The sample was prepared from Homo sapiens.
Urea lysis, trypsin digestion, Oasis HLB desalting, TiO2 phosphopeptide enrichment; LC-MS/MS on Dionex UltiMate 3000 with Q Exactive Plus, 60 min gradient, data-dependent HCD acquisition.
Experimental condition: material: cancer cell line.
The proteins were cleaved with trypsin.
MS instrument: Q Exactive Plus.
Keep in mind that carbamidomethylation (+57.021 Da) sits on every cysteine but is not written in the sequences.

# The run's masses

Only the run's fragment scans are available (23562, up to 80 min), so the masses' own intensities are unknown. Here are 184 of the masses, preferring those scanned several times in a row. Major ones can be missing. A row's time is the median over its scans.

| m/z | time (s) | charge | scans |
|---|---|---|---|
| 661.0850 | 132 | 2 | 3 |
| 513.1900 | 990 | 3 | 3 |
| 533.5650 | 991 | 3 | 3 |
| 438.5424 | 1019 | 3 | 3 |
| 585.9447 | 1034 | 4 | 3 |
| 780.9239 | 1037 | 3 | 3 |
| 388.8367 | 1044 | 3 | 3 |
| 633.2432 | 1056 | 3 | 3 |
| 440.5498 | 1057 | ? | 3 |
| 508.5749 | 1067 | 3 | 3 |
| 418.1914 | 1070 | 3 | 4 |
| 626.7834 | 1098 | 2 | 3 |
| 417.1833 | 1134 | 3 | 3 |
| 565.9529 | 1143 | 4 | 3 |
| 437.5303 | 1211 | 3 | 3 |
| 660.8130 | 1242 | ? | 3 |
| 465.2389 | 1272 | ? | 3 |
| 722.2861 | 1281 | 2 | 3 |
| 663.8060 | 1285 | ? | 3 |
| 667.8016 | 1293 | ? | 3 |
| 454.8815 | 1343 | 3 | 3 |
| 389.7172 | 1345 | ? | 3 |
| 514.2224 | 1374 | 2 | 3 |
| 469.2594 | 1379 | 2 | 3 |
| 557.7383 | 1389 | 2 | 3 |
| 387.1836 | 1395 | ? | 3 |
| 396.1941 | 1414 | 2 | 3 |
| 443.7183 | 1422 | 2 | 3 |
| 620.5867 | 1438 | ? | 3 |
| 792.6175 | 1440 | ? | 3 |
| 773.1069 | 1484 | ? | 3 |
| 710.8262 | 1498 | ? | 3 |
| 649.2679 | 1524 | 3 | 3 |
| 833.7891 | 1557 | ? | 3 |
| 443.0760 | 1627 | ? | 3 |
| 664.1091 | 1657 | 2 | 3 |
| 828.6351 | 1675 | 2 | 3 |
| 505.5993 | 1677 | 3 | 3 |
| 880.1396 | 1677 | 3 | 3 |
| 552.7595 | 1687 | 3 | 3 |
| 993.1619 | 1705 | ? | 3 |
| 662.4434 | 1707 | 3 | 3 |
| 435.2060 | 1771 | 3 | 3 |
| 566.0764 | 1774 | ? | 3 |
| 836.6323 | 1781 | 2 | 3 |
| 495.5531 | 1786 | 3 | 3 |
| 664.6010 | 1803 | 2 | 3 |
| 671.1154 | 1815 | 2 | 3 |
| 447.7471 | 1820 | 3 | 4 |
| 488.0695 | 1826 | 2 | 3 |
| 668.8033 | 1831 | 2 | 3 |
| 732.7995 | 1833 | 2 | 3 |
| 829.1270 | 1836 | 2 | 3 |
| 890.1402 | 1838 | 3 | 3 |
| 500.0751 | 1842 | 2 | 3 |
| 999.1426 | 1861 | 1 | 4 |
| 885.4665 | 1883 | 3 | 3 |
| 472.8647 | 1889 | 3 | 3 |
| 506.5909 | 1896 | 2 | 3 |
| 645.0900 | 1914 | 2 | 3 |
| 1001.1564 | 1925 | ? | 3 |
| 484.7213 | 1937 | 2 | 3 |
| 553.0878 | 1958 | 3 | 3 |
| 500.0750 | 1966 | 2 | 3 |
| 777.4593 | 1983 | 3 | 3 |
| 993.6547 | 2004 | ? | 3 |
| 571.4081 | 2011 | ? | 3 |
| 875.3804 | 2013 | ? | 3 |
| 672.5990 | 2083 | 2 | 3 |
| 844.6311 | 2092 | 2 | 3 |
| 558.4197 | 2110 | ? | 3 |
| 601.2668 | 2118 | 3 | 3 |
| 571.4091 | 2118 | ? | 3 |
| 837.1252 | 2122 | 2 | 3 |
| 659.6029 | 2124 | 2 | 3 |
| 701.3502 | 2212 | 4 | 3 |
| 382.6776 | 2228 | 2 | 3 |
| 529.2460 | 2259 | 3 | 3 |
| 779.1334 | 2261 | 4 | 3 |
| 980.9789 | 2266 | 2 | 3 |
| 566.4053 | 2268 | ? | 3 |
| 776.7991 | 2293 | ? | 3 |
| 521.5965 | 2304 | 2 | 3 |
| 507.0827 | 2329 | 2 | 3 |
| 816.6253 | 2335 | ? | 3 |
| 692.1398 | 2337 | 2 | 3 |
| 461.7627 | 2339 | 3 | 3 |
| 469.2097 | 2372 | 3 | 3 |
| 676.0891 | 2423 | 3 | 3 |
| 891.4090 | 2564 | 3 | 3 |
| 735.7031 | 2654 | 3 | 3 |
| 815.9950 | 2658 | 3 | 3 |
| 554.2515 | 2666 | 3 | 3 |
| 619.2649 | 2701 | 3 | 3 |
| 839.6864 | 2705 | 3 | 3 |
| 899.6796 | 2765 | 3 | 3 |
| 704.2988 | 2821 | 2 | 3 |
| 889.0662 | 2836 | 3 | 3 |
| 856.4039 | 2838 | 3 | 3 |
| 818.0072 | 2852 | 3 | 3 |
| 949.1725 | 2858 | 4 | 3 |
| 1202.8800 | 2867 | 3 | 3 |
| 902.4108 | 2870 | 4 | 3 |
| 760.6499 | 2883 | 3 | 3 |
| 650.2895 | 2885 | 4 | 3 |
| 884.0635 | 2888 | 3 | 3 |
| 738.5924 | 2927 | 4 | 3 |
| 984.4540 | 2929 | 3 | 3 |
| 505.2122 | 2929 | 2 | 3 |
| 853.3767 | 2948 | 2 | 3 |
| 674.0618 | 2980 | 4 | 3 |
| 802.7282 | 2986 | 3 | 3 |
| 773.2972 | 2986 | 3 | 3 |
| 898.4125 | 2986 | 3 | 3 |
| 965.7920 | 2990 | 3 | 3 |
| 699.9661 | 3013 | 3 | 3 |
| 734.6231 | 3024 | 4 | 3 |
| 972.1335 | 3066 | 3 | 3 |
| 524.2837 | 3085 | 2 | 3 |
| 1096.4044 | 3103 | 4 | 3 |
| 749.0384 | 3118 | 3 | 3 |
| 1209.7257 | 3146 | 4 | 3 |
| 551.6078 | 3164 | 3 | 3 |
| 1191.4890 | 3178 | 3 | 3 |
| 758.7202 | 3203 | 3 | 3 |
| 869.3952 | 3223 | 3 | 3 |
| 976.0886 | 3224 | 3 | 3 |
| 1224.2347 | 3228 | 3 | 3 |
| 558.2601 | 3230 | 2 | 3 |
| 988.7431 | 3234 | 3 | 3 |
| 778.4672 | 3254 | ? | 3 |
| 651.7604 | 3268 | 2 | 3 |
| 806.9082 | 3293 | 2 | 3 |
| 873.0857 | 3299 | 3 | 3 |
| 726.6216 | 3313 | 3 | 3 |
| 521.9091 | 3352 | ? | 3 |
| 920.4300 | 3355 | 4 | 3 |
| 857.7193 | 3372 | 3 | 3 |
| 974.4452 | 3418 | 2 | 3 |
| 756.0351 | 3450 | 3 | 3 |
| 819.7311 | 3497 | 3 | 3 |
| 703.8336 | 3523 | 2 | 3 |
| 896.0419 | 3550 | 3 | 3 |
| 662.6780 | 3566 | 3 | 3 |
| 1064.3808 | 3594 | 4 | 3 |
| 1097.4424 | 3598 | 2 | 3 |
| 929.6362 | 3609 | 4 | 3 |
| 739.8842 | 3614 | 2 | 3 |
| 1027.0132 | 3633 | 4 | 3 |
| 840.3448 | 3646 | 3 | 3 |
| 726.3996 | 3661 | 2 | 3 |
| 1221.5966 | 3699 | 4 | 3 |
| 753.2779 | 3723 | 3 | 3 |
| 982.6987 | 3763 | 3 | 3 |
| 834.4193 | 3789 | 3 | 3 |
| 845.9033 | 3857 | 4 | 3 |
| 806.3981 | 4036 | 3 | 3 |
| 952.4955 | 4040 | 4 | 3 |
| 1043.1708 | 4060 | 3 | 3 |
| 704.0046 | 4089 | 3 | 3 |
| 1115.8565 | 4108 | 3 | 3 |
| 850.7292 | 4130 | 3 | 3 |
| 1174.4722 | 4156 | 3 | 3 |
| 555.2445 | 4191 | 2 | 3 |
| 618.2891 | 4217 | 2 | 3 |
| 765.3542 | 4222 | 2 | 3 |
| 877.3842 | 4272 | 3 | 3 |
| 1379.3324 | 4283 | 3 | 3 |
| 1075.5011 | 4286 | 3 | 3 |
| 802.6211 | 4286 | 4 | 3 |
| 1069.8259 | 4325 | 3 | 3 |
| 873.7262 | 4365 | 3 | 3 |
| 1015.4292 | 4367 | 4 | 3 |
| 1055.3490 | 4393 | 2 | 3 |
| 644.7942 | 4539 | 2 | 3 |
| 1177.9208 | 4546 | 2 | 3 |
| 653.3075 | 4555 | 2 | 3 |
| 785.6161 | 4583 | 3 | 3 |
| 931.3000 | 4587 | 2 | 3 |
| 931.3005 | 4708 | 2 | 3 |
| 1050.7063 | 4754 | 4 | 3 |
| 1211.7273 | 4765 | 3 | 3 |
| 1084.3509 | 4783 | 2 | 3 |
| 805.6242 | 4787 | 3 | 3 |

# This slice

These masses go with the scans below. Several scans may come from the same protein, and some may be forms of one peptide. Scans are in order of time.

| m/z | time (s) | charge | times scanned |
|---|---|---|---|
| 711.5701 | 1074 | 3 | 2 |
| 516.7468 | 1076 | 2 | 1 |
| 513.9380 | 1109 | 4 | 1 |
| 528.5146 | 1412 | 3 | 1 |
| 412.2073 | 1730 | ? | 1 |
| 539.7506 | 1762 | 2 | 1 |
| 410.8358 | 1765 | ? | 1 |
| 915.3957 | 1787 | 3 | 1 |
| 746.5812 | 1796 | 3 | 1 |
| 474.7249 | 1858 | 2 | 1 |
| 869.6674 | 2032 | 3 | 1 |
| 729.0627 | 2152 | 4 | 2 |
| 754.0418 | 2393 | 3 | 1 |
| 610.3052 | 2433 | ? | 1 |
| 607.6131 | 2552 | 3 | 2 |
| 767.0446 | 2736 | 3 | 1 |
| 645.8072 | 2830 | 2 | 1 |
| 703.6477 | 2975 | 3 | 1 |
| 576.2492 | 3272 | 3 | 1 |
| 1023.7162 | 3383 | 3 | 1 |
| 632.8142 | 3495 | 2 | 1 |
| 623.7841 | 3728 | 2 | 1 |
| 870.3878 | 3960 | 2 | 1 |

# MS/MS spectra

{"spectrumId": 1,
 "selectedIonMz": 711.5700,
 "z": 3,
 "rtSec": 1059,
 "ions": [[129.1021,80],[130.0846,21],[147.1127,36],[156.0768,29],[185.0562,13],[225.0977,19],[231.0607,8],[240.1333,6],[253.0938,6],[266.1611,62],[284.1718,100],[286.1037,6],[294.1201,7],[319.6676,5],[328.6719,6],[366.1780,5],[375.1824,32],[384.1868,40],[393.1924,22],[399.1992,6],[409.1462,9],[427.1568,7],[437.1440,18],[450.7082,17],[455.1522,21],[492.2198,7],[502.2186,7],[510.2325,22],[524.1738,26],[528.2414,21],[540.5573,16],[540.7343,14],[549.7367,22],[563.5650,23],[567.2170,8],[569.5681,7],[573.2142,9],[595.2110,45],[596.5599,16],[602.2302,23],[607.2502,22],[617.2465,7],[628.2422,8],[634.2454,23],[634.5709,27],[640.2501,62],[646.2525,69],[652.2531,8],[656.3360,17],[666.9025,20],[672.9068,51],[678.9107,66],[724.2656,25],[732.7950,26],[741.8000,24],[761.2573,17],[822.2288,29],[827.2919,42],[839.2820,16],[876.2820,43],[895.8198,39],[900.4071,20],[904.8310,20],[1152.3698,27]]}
Assignments: y2 = 284.17; y1-H2O = 129.10; prec-H3PO4³⁺ = 678.91; y2-H2O = 266.16; b6-H3PO4 = 595.21; b15-H3PO4²⁺ = 876.28; y6-H2O²⁺ = 384.19; y1 = 147.11; b7 = 822.23; b5-H3PO4 = 524.17; y9-H3PO4²⁺ = 549.74; y4-H2O = 510.23; y10-H3PO4²⁺ = 607.25; y6²⁺ = 393.19; b4 = 455.15; y4 = 528.24; y1-NH3 = 130.08; y7 = 900.41; int. SH = 225.10; b4-H2O = 437.14; y7²⁺ = 450.71; y5 = 656.34; b8-H3PO4 = 839.28; b2 = 231.06; a4 = 427.16; y5²⁺ = 328.67; y3 = 399.20; int. DH = 253.09; y5-H2O²⁺ = 319.67
Sequences that fit:
1. DDSHS[Phospho]AEDS[Phospho]EDEKEDHK [0.90]
2. DDS[Phospho]HSAEDS[Phospho]EDEKEDHK [0.10]
From: Nuclear ubiquitous casein and cyclin-dependent kinase substrate 1 (NUCKS1, Q9H1E3)

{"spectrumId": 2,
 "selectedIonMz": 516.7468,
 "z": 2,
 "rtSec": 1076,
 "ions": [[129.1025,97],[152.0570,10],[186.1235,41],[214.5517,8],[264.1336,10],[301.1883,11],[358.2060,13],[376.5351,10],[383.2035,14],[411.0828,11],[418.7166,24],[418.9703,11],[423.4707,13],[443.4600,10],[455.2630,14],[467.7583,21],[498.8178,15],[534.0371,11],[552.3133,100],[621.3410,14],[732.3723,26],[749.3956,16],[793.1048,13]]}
Assignments: y6 = 552.31; y1-H2O = 129.10; b2 = 186.12; prec-H3PO4²⁺ = 467.76; y8-H3PO4 = 749.40; b4-H3PO4 = 383.20; y5 = 455.26; y7-H3PO4 = 621.34; y4 = 358.21; y3 = 301.19
Sequences that fit:
1. GKQS[Phospho]PPGPGK [0.99]
From: Zinc finger protein 217 (ZNF217, O75362)

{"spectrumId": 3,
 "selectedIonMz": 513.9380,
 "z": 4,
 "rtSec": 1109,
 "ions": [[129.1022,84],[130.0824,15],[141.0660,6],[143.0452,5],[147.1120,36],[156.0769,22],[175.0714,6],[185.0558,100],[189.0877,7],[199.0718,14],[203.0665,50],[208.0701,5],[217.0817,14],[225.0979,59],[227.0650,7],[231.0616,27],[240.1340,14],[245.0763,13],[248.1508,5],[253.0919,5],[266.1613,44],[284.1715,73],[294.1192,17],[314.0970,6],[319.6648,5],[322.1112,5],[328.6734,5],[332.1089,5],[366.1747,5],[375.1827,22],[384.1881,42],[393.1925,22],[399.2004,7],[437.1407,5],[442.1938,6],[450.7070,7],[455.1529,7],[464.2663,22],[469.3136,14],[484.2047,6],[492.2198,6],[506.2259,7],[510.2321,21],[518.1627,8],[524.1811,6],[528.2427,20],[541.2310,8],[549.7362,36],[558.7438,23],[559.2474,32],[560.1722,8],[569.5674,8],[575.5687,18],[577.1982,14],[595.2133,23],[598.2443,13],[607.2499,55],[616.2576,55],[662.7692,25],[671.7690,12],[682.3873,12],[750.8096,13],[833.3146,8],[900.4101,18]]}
Compared with scan 1, the neutral mass is about 79.97 Da lighter. Recurring here: scan 1's y1, y2, y3, y4, y5²⁺, y6²⁺, y7 and y7²⁺.
Assignments: y1-H2O = 129.10; y2 = 284.17; int. SH = 225.10; y10-H2O²⁺ = 607.25; y10²⁺ = 616.26; a2 = 203.07; y2-H2O = 266.16; y6-H2O²⁺ = 384.19; y1 = 147.11; y9-H2O²⁺ = 549.74; y9²⁺ M+1 = 559.25; b2 = 231.06; y9²⁺ = 558.74; b6-H3PO4 = 595.21; y6²⁺ = 393.19; y4-H2O = 510.23; y4 = 528.24; y7 = 900.41; int. SE-H2O = 199.07; int. SE = 217.08; y13-H3PO4²⁺ = 750.81; int. ED = 245.08; y11-H2O²⁺ = 671.77; y8-H2O²⁺ = 506.23; int. ED-H2O = 227.07; b4 = 455.15; y7²⁺ = 450.71; int. SE-CO = 189.09; y3 = 399.20; int. EDS-H2O = 314.10; y7-NH3²⁺ = 442.19; b5-H3PO4 = 524.18; int. EDS = 332.11; y5²⁺ = 328.67; b4-H2O = 437.14; y5-H2O²⁺ = 319.66; int. DH = 253.09
Sequences that fit:
1. DDSHS[Phospho]AEDSEDEKEDHK [0.75]
2. DDSHSAEDS[Phospho]EDEKEDHK [0.20]
From: Nuclear ubiquitous casein and cyclin-dependent kinase substrate 1 (NUCKS1, Q9H1E3)

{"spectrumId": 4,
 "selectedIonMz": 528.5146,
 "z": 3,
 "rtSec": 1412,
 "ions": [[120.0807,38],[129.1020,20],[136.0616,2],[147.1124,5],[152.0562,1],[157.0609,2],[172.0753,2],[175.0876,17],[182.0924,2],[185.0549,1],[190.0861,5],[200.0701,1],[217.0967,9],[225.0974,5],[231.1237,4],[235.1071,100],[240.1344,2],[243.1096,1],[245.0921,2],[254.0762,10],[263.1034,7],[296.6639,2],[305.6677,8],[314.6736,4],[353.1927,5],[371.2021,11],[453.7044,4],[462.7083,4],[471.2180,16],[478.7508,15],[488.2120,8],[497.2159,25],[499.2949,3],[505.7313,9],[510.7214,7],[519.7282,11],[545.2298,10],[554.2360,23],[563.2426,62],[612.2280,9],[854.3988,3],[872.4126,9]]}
Assignments: a2 = 235.11; immonium F = 120.08; y1-H2O = 129.10; y8-H3PO4²⁺ = 471.22; y3 = 371.20; y10-H3PO4²⁺ = 612.23; y7 = 872.41; y5-H2O²⁺ = 305.67; b2 = 263.10; y1 = 147.11; int. HS = 225.10; y3-H2O = 353.19; y5²⁺ = 314.67; y7-H2O = 854.40; y4 = 499.29; b2-H2O = 245.09
Sequences that fit:
1. DFDS[Phospho]S[Phospho]EDEKHSK [0.98]
From: Transcriptional regulator ATRX (ATRX, P46100)

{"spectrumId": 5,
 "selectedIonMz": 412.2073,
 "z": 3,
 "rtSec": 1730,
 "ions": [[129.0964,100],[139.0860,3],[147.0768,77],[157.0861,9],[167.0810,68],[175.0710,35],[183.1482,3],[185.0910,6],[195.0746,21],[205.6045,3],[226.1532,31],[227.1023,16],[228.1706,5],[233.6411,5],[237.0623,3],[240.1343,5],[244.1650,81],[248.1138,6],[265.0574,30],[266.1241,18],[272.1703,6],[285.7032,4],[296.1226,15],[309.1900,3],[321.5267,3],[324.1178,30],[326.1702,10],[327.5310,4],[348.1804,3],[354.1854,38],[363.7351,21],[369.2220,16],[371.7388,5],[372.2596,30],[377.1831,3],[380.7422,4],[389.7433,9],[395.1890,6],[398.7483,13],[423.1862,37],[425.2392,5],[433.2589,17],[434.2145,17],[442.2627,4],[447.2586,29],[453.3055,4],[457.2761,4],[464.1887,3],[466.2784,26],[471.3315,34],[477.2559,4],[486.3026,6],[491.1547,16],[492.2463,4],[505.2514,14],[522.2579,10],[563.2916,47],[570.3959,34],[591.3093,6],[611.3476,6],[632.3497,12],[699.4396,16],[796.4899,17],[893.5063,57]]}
Assignments: y2 = 244.17; a2 = 147.08; y9³⁺ = 354.19; b2 = 175.07; y4 = 471.33; y5 = 570.40; y2-H2O = 226.15; y3 = 372.26; y8-H3PO4²⁺ = 433.26; y7 = 796.49; y6 = 699.44; int. PS[Phospho]PE = 491.15; y7²⁺ = 398.75; int. PEV = 326.17; y9-NH3²⁺ = 522.26; y7-H2O²⁺ = 389.74; int. PEVV = 425.24; y5²⁺ = 285.70
Sequences that fit:
1. SSPS[Phospho]PEVVKPK [0.80]
2. SS[Phospho]PSPEVVKPK [0.15]
From: Probable JmjC domain-containing histone demethylation protein 2C (JMJD1C, Q15652)

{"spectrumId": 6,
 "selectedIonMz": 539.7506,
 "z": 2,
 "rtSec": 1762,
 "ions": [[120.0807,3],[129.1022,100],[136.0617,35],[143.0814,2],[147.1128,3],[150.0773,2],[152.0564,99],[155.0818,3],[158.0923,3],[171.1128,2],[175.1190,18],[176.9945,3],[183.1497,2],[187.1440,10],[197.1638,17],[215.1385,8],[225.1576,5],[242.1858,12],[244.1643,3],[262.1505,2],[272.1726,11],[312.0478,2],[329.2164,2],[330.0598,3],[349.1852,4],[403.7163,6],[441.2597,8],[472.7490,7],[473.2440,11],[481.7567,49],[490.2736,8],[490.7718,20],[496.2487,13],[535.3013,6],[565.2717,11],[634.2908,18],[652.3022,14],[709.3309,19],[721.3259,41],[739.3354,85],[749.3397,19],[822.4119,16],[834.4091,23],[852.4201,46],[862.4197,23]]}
Assignments: y7-H3PO4 = 739.34; y8-H3PO4 = 852.42; y1 = 175.12; y6-H3PO4 = 652.30; y4 = 496.25; b2 = 242.19; y5-H3PO4 = 565.27; b2-NH3 = 225.16; y3 = 349.19; y1-NH3 = 158.09; immonium F = 120.08; b3 = 329.22; y2 = 262.15
Sequences that fit:
1. KLSSS[Phospho]FSSR [0.85]
2. KLSS[Phospho]SFSSR [0.15]
From: Bromodomain adjacent to zinc finger domain protein 1A (BAZ1A, Q9NRL2)

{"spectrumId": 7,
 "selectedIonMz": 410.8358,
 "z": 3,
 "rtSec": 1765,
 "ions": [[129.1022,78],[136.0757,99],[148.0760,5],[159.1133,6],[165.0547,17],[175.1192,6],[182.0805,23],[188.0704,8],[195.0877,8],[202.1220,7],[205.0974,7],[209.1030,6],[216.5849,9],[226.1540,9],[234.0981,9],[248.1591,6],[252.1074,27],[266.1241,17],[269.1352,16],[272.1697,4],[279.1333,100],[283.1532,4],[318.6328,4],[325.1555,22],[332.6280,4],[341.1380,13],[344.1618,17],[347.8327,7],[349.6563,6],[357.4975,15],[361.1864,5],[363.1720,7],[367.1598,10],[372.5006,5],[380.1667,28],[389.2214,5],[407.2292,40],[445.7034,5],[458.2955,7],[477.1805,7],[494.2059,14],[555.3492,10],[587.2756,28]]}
Assignments: y2 = 279.13; immonium Y = 136.08; y3 = 407.23; b4 = 380.17; b3 = 252.11; y1 = 182.08; int. HQ = 266.12; b5 = 494.21; int. KP = 226.15; b3-H2O = 234.10; int. GH = 195.09; b5-NH3 = 477.18
Sequences that fit:
1. GGHQNS[Phospho]YKPY [0.60]
2. GGHQNSY[Phospho]KPY [0.35]
From: Heterogeneous nuclear ribonucleoprotein D0 (HNRNPD, Q14103)

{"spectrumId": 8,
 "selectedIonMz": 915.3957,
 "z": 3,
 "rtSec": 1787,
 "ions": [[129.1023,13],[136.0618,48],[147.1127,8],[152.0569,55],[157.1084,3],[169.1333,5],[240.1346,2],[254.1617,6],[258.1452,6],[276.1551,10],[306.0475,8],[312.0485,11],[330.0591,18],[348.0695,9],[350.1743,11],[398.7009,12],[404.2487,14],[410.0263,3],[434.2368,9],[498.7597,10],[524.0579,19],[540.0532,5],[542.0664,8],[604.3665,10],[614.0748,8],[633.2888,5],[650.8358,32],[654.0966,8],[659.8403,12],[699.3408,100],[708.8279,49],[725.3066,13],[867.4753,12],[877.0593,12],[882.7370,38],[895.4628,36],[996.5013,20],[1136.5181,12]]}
Assignments: b6 = 699.34; prec-H3PO4³⁺ = 882.74; b8 = 895.46; b9 = 996.50; y3 = 404.25; y1-H2O = 129.10; y12-H3PO4²⁺ = 725.31; y9 = 1136.52; b7²⁺ = 398.70; b6²⁺ = 350.17; y2 = 276.16; b9²⁺ = 498.76; y5 = 604.37; y1 = 147.11; y2-H2O = 258.15; b2 = 254.16; y10²⁺ = 633.29
Sequences that fit:
1. RPTETNPVTSNS[Phospho]DEECNETVKEK [0.65]
2. RPTETNPVTS[Phospho]NSDEECNETVKEK [0.30]
From: Transcriptional regulator ATRX (ATRX, P46100)

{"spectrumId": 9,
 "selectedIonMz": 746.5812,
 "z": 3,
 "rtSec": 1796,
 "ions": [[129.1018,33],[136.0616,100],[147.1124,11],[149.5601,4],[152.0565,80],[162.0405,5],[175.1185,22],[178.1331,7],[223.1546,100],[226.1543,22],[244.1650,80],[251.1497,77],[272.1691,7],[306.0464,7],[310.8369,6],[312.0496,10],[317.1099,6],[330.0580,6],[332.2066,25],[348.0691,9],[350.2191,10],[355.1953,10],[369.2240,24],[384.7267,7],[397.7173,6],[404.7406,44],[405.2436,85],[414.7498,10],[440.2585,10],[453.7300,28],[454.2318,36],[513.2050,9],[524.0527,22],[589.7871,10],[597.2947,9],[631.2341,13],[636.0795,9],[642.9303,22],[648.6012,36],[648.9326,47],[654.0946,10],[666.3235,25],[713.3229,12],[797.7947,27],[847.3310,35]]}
Assignments: a2 = 223.15; y2 = 244.17; b2 = 251.15; y1-H2O = 129.10; b6 = 666.32; b3-H2O = 332.21; y2-H2O = 226.15; y1 = 147.11; b3 = 350.22; y3-H2O = 355.20; y5 = 597.29; y9-H3PO4²⁺ = 513.21; int. SND = 317.11
Sequences that fit:
1. HIVSNDS[Phospho]S[Phospho]DS[Phospho]DDESHEPK [0.50]
2. HIVSNDS[Phospho]S[Phospho]DSDDES[Phospho]HEPK [0.10]
3. HIVSNDSS[Phospho]DS[Phospho]DDES[Phospho]HEPK [0.10]
4. HIVSNDS[Phospho]SDS[Phospho]DDES[Phospho]HEPK [0.10]
From: Cytosolic phospholipase A2 (PLA2G4A, P47712), if the peptide is right

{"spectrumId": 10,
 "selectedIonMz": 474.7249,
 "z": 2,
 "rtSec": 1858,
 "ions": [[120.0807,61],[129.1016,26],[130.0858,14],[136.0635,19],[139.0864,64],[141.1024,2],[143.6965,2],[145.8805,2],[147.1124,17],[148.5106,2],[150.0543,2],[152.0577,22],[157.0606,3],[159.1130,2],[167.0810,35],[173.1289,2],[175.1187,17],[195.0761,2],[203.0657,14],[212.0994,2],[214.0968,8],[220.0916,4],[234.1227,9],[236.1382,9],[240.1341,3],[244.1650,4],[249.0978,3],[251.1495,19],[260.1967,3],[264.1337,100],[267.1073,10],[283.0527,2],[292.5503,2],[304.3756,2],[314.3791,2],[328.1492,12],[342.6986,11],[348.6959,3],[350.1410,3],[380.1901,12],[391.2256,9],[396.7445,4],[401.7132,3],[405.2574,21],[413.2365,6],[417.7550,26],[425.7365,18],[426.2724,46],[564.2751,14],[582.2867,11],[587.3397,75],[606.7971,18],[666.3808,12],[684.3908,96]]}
Assignments: b3-H3PO4 = 264.13; y6 = 684.39; y5 = 587.34; b2-H3PO4 = 167.08; y1-H2O = 129.10; prec-H3PO4²⁺ = 425.74; y1 = 147.11; y1-NH3 = 130.09; int. PET = 328.15; y6-H2O = 666.38; y6²⁺ = 342.70; y7²⁺ = 391.23; y2 = 260.20
Sequences that fit:
1. S[Phospho]PPPETIK [0.95]
From: Probable JmjC domain-containing histone demethylation protein 2C (JMJD1C, Q15652) (or a close relative)

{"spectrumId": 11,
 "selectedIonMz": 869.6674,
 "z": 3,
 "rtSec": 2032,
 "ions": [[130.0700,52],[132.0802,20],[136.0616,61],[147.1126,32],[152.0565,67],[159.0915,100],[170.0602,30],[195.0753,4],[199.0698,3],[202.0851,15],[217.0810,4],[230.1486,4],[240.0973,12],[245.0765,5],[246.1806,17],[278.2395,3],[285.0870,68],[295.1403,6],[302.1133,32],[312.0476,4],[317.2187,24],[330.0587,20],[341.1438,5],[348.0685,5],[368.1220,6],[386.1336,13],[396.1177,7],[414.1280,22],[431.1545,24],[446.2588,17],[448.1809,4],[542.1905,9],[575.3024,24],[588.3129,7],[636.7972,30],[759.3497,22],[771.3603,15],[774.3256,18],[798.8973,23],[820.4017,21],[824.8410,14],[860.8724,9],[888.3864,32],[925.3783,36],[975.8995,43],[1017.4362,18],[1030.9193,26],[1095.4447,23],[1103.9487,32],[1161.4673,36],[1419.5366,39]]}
Assignments: immonium W = 159.09; y18-H3PO4²⁺ = 975.90; y13-H3PO4 = 1419.54; y17-H3PO4²⁺ = 925.38; b2 = 302.11; y1 = 147.11; y8-H3PO4 = 888.39; b3 = 431.15; y5 = 575.30; y3 = 317.22; y7-H3PO4 = 759.35; y9-H3PO4 = 1017.44; y14-H3PO4²⁺ = 774.33; y2 = 246.18; y4 = 446.26; y15-H3PO4²⁺ = 824.84; b4-NH3 = 542.19; int. DE = 245.08; int. DE-CO = 217.08; int. TK = 230.15
Sequences that fit:
1. WDEQTSNTKGDDDEES[Phospho]DEEAVK [0.99]
From: U4/U6 small nuclear ribonucleoprotein Prp3 (PRPF3, O43395)

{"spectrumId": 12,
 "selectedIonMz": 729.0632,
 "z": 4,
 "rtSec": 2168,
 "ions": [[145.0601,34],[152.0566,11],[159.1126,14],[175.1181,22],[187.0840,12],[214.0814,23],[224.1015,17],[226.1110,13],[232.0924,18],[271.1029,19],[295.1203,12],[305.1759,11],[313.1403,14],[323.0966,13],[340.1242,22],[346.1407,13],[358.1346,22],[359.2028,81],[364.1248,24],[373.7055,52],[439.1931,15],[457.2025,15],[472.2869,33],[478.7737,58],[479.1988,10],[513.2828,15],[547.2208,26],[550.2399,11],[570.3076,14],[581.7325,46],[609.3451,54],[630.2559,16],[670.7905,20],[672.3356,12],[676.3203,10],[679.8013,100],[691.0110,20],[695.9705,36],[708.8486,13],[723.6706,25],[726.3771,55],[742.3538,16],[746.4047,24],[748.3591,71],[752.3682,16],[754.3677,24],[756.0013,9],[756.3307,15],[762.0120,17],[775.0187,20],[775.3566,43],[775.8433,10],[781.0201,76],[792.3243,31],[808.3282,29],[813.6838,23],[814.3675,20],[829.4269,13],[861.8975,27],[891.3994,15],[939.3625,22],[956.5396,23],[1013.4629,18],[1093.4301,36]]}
Assignments: nothing assigned
Sequences that fit: unassigned

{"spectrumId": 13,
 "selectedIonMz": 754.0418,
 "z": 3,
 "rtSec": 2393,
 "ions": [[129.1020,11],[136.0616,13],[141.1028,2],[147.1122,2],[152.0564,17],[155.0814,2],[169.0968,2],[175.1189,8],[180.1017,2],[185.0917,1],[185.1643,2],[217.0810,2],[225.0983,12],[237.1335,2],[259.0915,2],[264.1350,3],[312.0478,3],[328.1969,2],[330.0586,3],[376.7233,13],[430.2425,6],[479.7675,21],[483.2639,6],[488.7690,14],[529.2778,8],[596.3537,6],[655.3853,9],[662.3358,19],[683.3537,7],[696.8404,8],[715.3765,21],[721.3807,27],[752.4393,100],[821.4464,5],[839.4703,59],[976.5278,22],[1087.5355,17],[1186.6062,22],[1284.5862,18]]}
Assignments: y7 = 752.44; y8 = 839.47; prec-H3PO4³⁺ = 721.38; b12-H3PO4 = 1186.61; y9 = 976.53; y9-H2O²⁺ = 479.77; b13-H3PO4²⁺ = 662.34; b12 = 1284.59; b11-H3PO4 = 1087.54; y9²⁺ = 488.77; y7²⁺ = 376.72; int. HS = 225.10; y6 = 655.39; y1 = 175.12; b6-H3PO4 = 596.35; b5-H3PO4 = 483.26; int. VH = 237.13; int. SE = 217.08; y6²⁺ = 328.20; int. SP = 185.09
Sequences that fit:
1. LSRGS[Phospho]ISSTSEVHSPPNVGLR [0.45]
2. LS[Phospho]RGSISSTSEVHSPPNVGLR [0.30]
From: PH-interacting protein (PHIP, Q8WWQ0), if the peptide is right

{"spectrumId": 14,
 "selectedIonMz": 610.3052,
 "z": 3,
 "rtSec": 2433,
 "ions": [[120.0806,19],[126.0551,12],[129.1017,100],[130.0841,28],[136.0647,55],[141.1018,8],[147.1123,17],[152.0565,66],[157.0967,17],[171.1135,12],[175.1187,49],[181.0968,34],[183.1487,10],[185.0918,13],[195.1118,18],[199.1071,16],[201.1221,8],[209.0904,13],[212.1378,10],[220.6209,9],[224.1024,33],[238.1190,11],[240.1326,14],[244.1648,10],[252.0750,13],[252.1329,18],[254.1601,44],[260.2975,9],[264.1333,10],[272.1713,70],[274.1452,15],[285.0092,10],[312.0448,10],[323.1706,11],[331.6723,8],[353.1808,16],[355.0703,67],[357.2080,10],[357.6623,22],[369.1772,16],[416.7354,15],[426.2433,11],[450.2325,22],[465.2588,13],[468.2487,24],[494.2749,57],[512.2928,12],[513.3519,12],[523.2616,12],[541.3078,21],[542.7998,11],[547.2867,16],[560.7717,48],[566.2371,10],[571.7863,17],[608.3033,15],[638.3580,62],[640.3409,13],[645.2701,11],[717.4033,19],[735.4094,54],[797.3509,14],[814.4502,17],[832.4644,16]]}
Assignments: y2 = 272.17; y6 = 638.36; y7 = 735.41; y1 = 175.12; y2-H2O = 254.16; y5 = 541.31; y7-H2O = 717.40; y8-H2O = 814.45; y8 = 832.46; y8²⁺ = 416.74; b7-H3PO4 = 608.30; y9²⁺ = 465.26; b3-H2O = 238.12; y4-H2O = 426.24
Sequences that fit:
1. SAPTAPT[Phospho]PPPPPPPATPR [0.60]
2. S[Phospho]APTAPTPPPPPPPATPR [0.20]
3. SAPT[Phospho]APTPPPPPPPATPR [0.10]
From: Zinc finger MYM-type protein 3 (ZMYM3, Q14202)

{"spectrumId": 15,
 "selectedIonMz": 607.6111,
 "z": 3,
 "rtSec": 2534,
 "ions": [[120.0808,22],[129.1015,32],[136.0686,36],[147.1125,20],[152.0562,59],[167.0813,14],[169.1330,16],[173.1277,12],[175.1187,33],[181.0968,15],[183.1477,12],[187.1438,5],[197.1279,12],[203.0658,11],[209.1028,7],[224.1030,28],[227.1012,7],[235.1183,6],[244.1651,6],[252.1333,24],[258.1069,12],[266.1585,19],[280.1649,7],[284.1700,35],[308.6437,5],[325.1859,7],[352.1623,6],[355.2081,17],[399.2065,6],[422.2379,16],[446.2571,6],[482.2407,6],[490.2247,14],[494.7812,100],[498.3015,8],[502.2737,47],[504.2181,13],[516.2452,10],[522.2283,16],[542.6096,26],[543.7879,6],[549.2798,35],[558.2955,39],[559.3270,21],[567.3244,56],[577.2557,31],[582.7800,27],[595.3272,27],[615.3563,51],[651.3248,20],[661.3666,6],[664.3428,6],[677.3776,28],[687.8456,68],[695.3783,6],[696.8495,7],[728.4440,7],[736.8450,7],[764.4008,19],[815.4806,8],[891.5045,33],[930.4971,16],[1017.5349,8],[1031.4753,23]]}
Assignments: y5 = 615.36; y4 = 502.27; y2 = 284.17; y1-H2O = 129.10; immonium F = 120.08; y1 = 147.11; y2-H2O = 266.16; y3 = 355.21; y8 = 930.50; b5-H3PO4 = 522.23; y9 = 1017.53; y7 = 815.48; y6 = 728.44; b3 = 352.16; y10-H2O²⁺ = 543.79
Sequences that fit:
1. VDHTS[Phospho]PSSDSLLFAHK [0.60]
2. VDHTSPS[Phospho]SDSLLFAHK [0.20]
3. VDHT[Phospho]SPSSDSLLFAHK [0.10]
From: DNA-dependent protein kinase catalytic subunit (PRKDC, P78527)

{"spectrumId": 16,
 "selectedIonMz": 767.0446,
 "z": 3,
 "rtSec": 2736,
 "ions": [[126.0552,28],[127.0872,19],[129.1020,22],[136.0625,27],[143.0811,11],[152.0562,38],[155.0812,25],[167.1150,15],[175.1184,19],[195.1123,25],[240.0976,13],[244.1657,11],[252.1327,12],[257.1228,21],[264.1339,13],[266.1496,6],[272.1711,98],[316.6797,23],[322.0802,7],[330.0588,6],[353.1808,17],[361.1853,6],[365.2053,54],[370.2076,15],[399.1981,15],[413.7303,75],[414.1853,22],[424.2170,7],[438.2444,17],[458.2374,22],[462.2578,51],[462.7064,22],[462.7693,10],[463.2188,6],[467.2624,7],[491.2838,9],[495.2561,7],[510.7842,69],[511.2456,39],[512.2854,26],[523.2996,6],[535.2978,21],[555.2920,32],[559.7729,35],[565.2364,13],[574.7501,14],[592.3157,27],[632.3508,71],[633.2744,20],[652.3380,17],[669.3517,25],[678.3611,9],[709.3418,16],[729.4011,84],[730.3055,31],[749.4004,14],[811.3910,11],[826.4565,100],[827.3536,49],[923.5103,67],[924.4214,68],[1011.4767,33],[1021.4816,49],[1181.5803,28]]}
Assignments: y8-H3PO4 = 826.46; y2 = 272.17; y7-H3PO4 = 729.40; y8-H3PO4²⁺ = 413.73; y6-H3PO4 = 632.35; y10-H3PO4²⁺ = 510.78; y8 = 924.42; y9-H3PO4 = 923.51; y7-H3PO4²⁺ = 365.21; y9-H3PO4²⁺ = 462.26; y9 = 1021.48; y9²⁺ = 511.25; y10²⁺ = 559.77; b10 = 1011.48; b12 = 1181.58; b5 = 512.29; int. GP = 155.08; int. PP = 195.11; y6-H3PO4²⁺ = 316.68; y5-H3PO4 = 535.30; int. QQ = 257.12; y5 = 633.27; int. GP-CO = 127.09; y1 = 175.12; y4-H3PO4 = 438.24; b4 = 399.20; int. QQL = 370.21; int. GPP = 252.13; b2 = 143.08; b5-NH3 = 495.26
Sequences that fit:
1. AAQQLQQEGGLGPPPPPPPS[Phospho]PR [0.99]
From: Homeobox protein Nkx-2.4 (NKX2-4, Q9H2Z4)

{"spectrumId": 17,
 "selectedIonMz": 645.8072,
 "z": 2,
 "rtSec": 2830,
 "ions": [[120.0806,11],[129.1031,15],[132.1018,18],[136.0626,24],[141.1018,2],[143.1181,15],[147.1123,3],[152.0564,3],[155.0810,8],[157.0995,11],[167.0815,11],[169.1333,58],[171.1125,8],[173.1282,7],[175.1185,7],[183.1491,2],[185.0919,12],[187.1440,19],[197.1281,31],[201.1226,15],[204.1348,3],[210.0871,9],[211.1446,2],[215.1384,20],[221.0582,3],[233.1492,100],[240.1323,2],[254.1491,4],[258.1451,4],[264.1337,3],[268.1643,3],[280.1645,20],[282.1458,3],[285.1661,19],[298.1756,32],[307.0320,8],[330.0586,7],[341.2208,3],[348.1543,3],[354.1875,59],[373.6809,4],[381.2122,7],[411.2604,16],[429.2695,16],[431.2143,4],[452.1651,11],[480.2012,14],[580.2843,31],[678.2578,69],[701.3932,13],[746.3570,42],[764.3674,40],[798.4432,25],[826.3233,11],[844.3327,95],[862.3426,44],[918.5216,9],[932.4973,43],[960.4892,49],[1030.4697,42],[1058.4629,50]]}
Assignments: y2 = 233.15; b7-H2O = 844.33; b5 = 678.26; b3-H3PO4 = 354.19; int. PV-CO = 169.13; b9 = 1058.46; b9-H3PO4 = 960.49; b7 = 862.34; a9 = 1030.47; b7-H3PO4 = 764.37; int. PVT = 298.18; int. PV = 197.13; b5-H3PO4 = 580.28; y2-H2O = 215.14; int. PVT-H2O = 280.16; b2 = 285.17; y1 = 132.10; y4 = 429.27; y4-H2O = 411.26; int. VT = 201.12; b8²⁺ = 480.20; int. PS = 185.09; int. PS-H2O = 167.08; b3 = 452.17; int. PSPV = 381.21; int. VT-CO = 173.13; b8-H3PO4²⁺ = 431.21; int. PSP-H2O = 264.13; int. PSP = 282.15
Sequences that fit:
1. RQS[Phospho]PEPSPVTL [0.99]
From: Bromodomain adjacent to zinc finger domain protein 1A (BAZ1A, Q9NRL2)

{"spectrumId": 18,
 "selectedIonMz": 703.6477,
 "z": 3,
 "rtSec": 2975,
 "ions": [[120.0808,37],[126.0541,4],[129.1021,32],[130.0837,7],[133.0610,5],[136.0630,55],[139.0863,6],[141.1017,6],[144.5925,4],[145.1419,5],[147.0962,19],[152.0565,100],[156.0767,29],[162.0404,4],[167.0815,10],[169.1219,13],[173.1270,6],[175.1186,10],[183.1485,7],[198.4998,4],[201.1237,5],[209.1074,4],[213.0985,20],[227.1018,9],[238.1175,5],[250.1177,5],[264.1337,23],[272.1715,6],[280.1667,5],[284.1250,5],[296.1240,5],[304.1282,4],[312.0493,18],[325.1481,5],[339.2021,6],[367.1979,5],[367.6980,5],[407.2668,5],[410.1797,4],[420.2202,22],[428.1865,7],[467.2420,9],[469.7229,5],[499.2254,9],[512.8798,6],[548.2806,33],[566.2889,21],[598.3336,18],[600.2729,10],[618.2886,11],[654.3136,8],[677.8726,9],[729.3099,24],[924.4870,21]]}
Assignments: immonium F = 120.08; y1 = 156.08; y7 = 729.31; b6-H3PO4 = 566.29; y2 = 213.10; int. PASSFQ = 618.29; y6 = 600.27; y5 = 499.23; y4 = 428.19; y5²⁺ = 250.12; y9-H2O²⁺ = 469.72; b4-H3PO4 = 367.20; y4-H2O = 410.18
Sequences that fit:
1. SS[Phospho]PIAQPASSFQVETASQGH [0.55]
2. S[Phospho]SPIAQPASSFQVETASQGH [0.25]
From: Isoform 2 of 5'-3' exoribonuclease 1 (XRN1, Q8IZH2-2) (or a close relative), if the peptide is right

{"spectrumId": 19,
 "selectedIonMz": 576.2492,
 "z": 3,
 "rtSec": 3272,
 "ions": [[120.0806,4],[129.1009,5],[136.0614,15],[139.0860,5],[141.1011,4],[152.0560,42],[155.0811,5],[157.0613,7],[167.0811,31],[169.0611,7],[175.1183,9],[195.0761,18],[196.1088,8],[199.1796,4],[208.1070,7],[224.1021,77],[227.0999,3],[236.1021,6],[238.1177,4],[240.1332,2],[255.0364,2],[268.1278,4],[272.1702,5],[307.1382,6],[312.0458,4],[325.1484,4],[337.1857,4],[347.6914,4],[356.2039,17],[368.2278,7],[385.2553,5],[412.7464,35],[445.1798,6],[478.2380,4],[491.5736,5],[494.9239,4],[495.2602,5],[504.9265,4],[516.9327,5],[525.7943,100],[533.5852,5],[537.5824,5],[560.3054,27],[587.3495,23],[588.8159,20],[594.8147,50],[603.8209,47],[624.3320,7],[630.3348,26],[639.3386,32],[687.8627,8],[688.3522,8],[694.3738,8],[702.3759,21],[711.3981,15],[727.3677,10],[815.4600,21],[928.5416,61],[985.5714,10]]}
Assignments: y8²⁺ = 525.79; y10-H3PO4²⁺ = 603.82; y6²⁺ = 412.75; y11-H3PO4²⁺ = 639.34; y9-H3PO4²⁺ = 560.31; y5²⁺ = 356.20; y5 = 711.40; y1 = 175.12; y12-H3PO4²⁺ = 687.86; y5-NH3 = 694.37; b2-H3PO4 = 157.06; y12³⁺ = 491.57; y2 = 272.17; b4-H3PO4 = 325.15; y5-NH3²⁺ = 347.69; b2 = 255.04
Sequences that fit:
1. SS[Phospho]PASS[Phospho]PELPWRPR [0.75]
2. S[Phospho]SPASS[Phospho]PELPWRPR [0.20]
From: Protein FAM53C (FAM53C, Q9NYF3)

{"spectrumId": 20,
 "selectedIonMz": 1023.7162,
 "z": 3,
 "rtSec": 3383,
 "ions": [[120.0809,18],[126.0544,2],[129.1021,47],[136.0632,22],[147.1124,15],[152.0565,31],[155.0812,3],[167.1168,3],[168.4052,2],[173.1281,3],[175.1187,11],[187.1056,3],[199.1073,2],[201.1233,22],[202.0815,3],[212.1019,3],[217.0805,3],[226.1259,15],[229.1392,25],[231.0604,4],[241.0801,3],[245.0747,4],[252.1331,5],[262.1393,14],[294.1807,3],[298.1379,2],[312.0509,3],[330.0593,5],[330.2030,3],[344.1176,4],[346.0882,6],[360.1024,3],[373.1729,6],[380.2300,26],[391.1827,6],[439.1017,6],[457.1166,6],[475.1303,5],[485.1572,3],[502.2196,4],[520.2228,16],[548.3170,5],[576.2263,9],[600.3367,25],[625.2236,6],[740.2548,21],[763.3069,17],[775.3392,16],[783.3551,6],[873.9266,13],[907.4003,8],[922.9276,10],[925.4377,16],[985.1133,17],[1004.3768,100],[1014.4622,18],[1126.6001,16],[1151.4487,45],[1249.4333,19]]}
Assignments: y9-H3PO4 = 1004.38; y1-H2O = 129.10; y10-H3PO4 = 1151.45; b4-H3PO4 = 380.23; b13²⁺ = 740.25; y10 = 1249.43; immonium F = 120.08; y6 = 763.31; b7 = 775.34; y4 = 520.22; y1 = 147.11; y2 = 262.14; y10-H3PO4²⁺ = 576.23; b9-H3PO4 = 907.40; y3 = 391.18; b11²⁺ = 625.22; y3-H2O = 373.17; int. DDD = 346.09; int. DDED = 475.13; b6-H3PO4 = 548.32; int. DD = 231.06; y4-H2O = 502.22; int. ED = 245.07; int. ED-CO = 217.08; int. EDD = 360.10; int. PAE = 298.14
Sequences that fit:
1. KPAT[Phospho]PAEDDEDDDIDLFGS[Phospho]DNEEEDK [0.99]
From: Elongation factor 1-delta (EEF1D, P29692)

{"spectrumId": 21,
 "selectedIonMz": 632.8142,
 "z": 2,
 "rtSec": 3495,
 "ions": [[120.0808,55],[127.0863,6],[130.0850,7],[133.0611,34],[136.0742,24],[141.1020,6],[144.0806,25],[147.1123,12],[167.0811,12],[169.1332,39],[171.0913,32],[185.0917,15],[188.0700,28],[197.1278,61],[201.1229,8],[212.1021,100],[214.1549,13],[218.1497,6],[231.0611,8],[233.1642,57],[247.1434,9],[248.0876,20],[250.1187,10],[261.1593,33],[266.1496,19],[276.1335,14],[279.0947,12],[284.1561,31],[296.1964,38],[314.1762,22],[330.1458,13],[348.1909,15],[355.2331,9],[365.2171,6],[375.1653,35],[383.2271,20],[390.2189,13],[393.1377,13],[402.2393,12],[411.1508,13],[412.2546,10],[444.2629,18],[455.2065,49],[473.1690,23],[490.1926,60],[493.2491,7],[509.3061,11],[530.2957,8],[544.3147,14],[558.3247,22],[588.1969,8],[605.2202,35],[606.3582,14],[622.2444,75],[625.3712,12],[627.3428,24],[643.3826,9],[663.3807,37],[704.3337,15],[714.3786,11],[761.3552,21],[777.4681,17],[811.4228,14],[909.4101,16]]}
Assignments: y5 = 622.24; int. PNYD = 490.19; a2 = 233.16; immonium F = 120.08; int. PVV = 296.20; int. PNY = 375.17; y5-NH3 = 605.22; y1 = 133.06; b2 = 261.16; immonium Y = 136.07; y2 = 248.09; int. SPVV = 383.23; b3 = 348.19; b5 = 544.31; y3-H2O = 393.14; y3 = 411.15; b6-H2O = 625.37; b6 = 643.38; y2-NH3 = 231.06
Sequences that fit:
1. FLSPVVPNYDN [0.99]
From: Eukaryotic translation initiation factor 3 subunit L (EIF3L, Q9Y262)

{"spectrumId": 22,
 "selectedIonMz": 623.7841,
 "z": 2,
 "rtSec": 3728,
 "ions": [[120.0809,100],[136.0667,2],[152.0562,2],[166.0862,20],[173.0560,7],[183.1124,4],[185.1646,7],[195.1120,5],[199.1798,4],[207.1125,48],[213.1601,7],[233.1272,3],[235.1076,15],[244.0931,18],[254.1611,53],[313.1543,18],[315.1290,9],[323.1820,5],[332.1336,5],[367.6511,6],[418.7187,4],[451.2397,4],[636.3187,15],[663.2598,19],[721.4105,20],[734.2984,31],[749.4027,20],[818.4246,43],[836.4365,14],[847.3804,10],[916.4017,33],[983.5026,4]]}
Assignments: immonium F = 120.08; b2 = 254.16; int. SF-CO = 207.11; b8-H2O = 916.40; b6 = 734.30; b7-H3PO4 = 749.40; y1 = 166.09; b5 = 663.26; y2 = 313.15; b6-H3PO4 = 636.32; int. SF = 235.11; b8-H3PO4 = 836.44; b7 = 847.38; b6²⁺ = 367.65; b3-H3PO4 = 323.18; b5²⁺ = 332.13; b9-H3PO4 = 983.50; b4-H3PO4 = 451.24; b8-H3PO4²⁺ = 418.72
Sequences that fit:
1. RPS[Phospho]QNAISFF [0.99]
From: Oxysterol-binding protein-related protein 11 (OSBPL11, Q9BXB4)

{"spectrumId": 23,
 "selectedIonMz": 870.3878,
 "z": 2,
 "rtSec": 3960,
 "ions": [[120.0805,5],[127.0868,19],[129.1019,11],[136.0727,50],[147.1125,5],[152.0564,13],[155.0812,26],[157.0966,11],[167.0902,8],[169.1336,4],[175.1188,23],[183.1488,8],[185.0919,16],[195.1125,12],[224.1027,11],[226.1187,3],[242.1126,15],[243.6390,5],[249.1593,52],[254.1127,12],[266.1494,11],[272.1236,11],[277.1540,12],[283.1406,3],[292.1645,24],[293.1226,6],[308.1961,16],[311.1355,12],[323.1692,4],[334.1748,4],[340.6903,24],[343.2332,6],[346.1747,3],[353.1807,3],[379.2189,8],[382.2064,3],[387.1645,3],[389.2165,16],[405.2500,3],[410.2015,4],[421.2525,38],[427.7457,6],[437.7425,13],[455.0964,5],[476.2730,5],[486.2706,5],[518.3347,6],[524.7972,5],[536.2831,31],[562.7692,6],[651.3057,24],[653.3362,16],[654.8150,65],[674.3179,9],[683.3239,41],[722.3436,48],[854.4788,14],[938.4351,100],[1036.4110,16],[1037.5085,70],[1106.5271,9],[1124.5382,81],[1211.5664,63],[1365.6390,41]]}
Assignments: y8-H3PO4 = 938.44; y10-H3PO4 = 1124.54; y9-H3PO4 = 1037.51; y12-H3PO4²⁺ = 654.82; y11-H3PO4 = 1211.57; a2 = 249.16; y6 = 722.34; y13-H3PO4²⁺ = 683.32; y13-H3PO4 = 1365.64; y3 = 421.25; y4 = 536.28; int. GP = 155.08; y5 = 651.31; y1 = 175.12; int. GP-CO = 127.09; int. PS = 185.09; y8 = 1036.41; int. GPS = 242.11; b2 = 277.15; int. PSS-H2O = 254.11; int. PSS = 272.12; int. GPS-H2O = 224.10; int. PS-CO = 157.10; y10-H3PO4²⁺ = 562.77; immonium F = 120.08; b3 = 334.17
Sequences that fit:
1. LYGPSSVS[Phospho]FADDFVR [0.99]
From: Serpin H1 (SERPINH1, P50454)

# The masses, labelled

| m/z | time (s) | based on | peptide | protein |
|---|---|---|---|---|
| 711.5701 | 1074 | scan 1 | DDSHS[Phospho]AEDS[Phospho]EDEKEDHK (site uncertain) | NUCKS1 |
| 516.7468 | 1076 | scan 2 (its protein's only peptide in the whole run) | GKQS[Phospho]PPGPGK | ZNF217 (rests on one peptide) |
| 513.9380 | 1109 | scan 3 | DDSHS[Phospho]AEDSEDEKEDHK (site uncertain) | NUCKS1 |
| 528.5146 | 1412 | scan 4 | DFDS[Phospho]S[Phospho]EDEKHSK | ATRX |
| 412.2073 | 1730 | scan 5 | SSPS[Phospho]PEVVKPK (site uncertain) | JMJD1C |
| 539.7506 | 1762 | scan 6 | KLSSS[Phospho]FSSR (site uncertain) | BAZ1A |
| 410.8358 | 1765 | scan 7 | GGHQNS[Phospho]YKPY (site uncertain) | HNRNPD |
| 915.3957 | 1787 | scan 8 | RPTETNPVTSNS[Phospho]DEECNETVKEK (site uncertain) | ATRX |
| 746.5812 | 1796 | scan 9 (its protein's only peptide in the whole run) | HIVSNDS[Phospho]S[Phospho]DS[Phospho]DDESHEPK (uncertain) | PLA2G4A, if the peptide is right (rests on one peptide) |
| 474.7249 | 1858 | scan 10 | S[Phospho]PPPETIK | JMJD1C (or a close relative) |
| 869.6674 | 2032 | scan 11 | WDEQTSNTKGDDDEES[Phospho]DEEAVK | PRPF3 |
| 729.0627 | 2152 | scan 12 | unassigned | - |
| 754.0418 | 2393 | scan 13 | LSRGS[Phospho]ISSTSEVHSPPNVGLR (only a guess) | PHIP, if the peptide is right |
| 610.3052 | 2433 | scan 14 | SAPTAPT[Phospho]PPPPPPPATPR (site uncertain) | ZMYM3 |
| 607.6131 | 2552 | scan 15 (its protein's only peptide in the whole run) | VDHTS[Phospho]PSSDSLLFAHK (site uncertain) | PRKDC (rests on one peptide) |
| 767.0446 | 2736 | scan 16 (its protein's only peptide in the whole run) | AAQQLQQEGGLGPPPPPPPS[Phospho]PR | NKX2-4 (rests on one peptide) |
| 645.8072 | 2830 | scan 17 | RQS[Phospho]PEPSPVTL | BAZ1A |
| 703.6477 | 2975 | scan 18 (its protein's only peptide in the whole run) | SS[Phospho]PIAQPASSFQVETASQGH (uncertain) | XRN1 (or a close relative), if the peptide is right (rests on one peptide) |
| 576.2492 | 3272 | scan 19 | SS[Phospho]PASS[Phospho]PELPWRPR (site uncertain) | FAM53C |
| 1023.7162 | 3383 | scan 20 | KPAT[Phospho]PAEDDEDDDIDLFGS[Phospho]DNEEEDK | EEF1D |
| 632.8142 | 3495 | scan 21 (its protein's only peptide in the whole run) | FLSPVVPNYDN | EIF3L (rests on one peptide) |
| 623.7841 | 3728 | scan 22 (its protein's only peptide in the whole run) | RPS[Phospho]QNAISFF | OSBPL11 (rests on one peptide) |
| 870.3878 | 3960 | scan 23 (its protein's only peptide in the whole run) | LYGPSSVS[Phospho]FADDFVR | SERPINH1 (rests on one peptide) |

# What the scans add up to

- Scans 4 and 8: 2 peptides of Transcriptional regulator ATRX (ATRX, P46100). These scans cover residues 666-688 and 846-857 of its 2492 residues.
- Scans 5 and 10: 2 peptides of Probable JmjC domain-containing histone demethylation protein 2C (JMJD1C, Q15652). These scans cover residues 617-624 and 638-648 of its 2540 residues. 1 of the peptides could also come from a close relative.
- Scans 6 and 17: 2 peptides of Bromodomain adjacent to zinc finger domain protein 1A (BAZ1A, Q9NRL2). These scans cover residues 1277-1285 and 1411-1421 of its 1556 residues.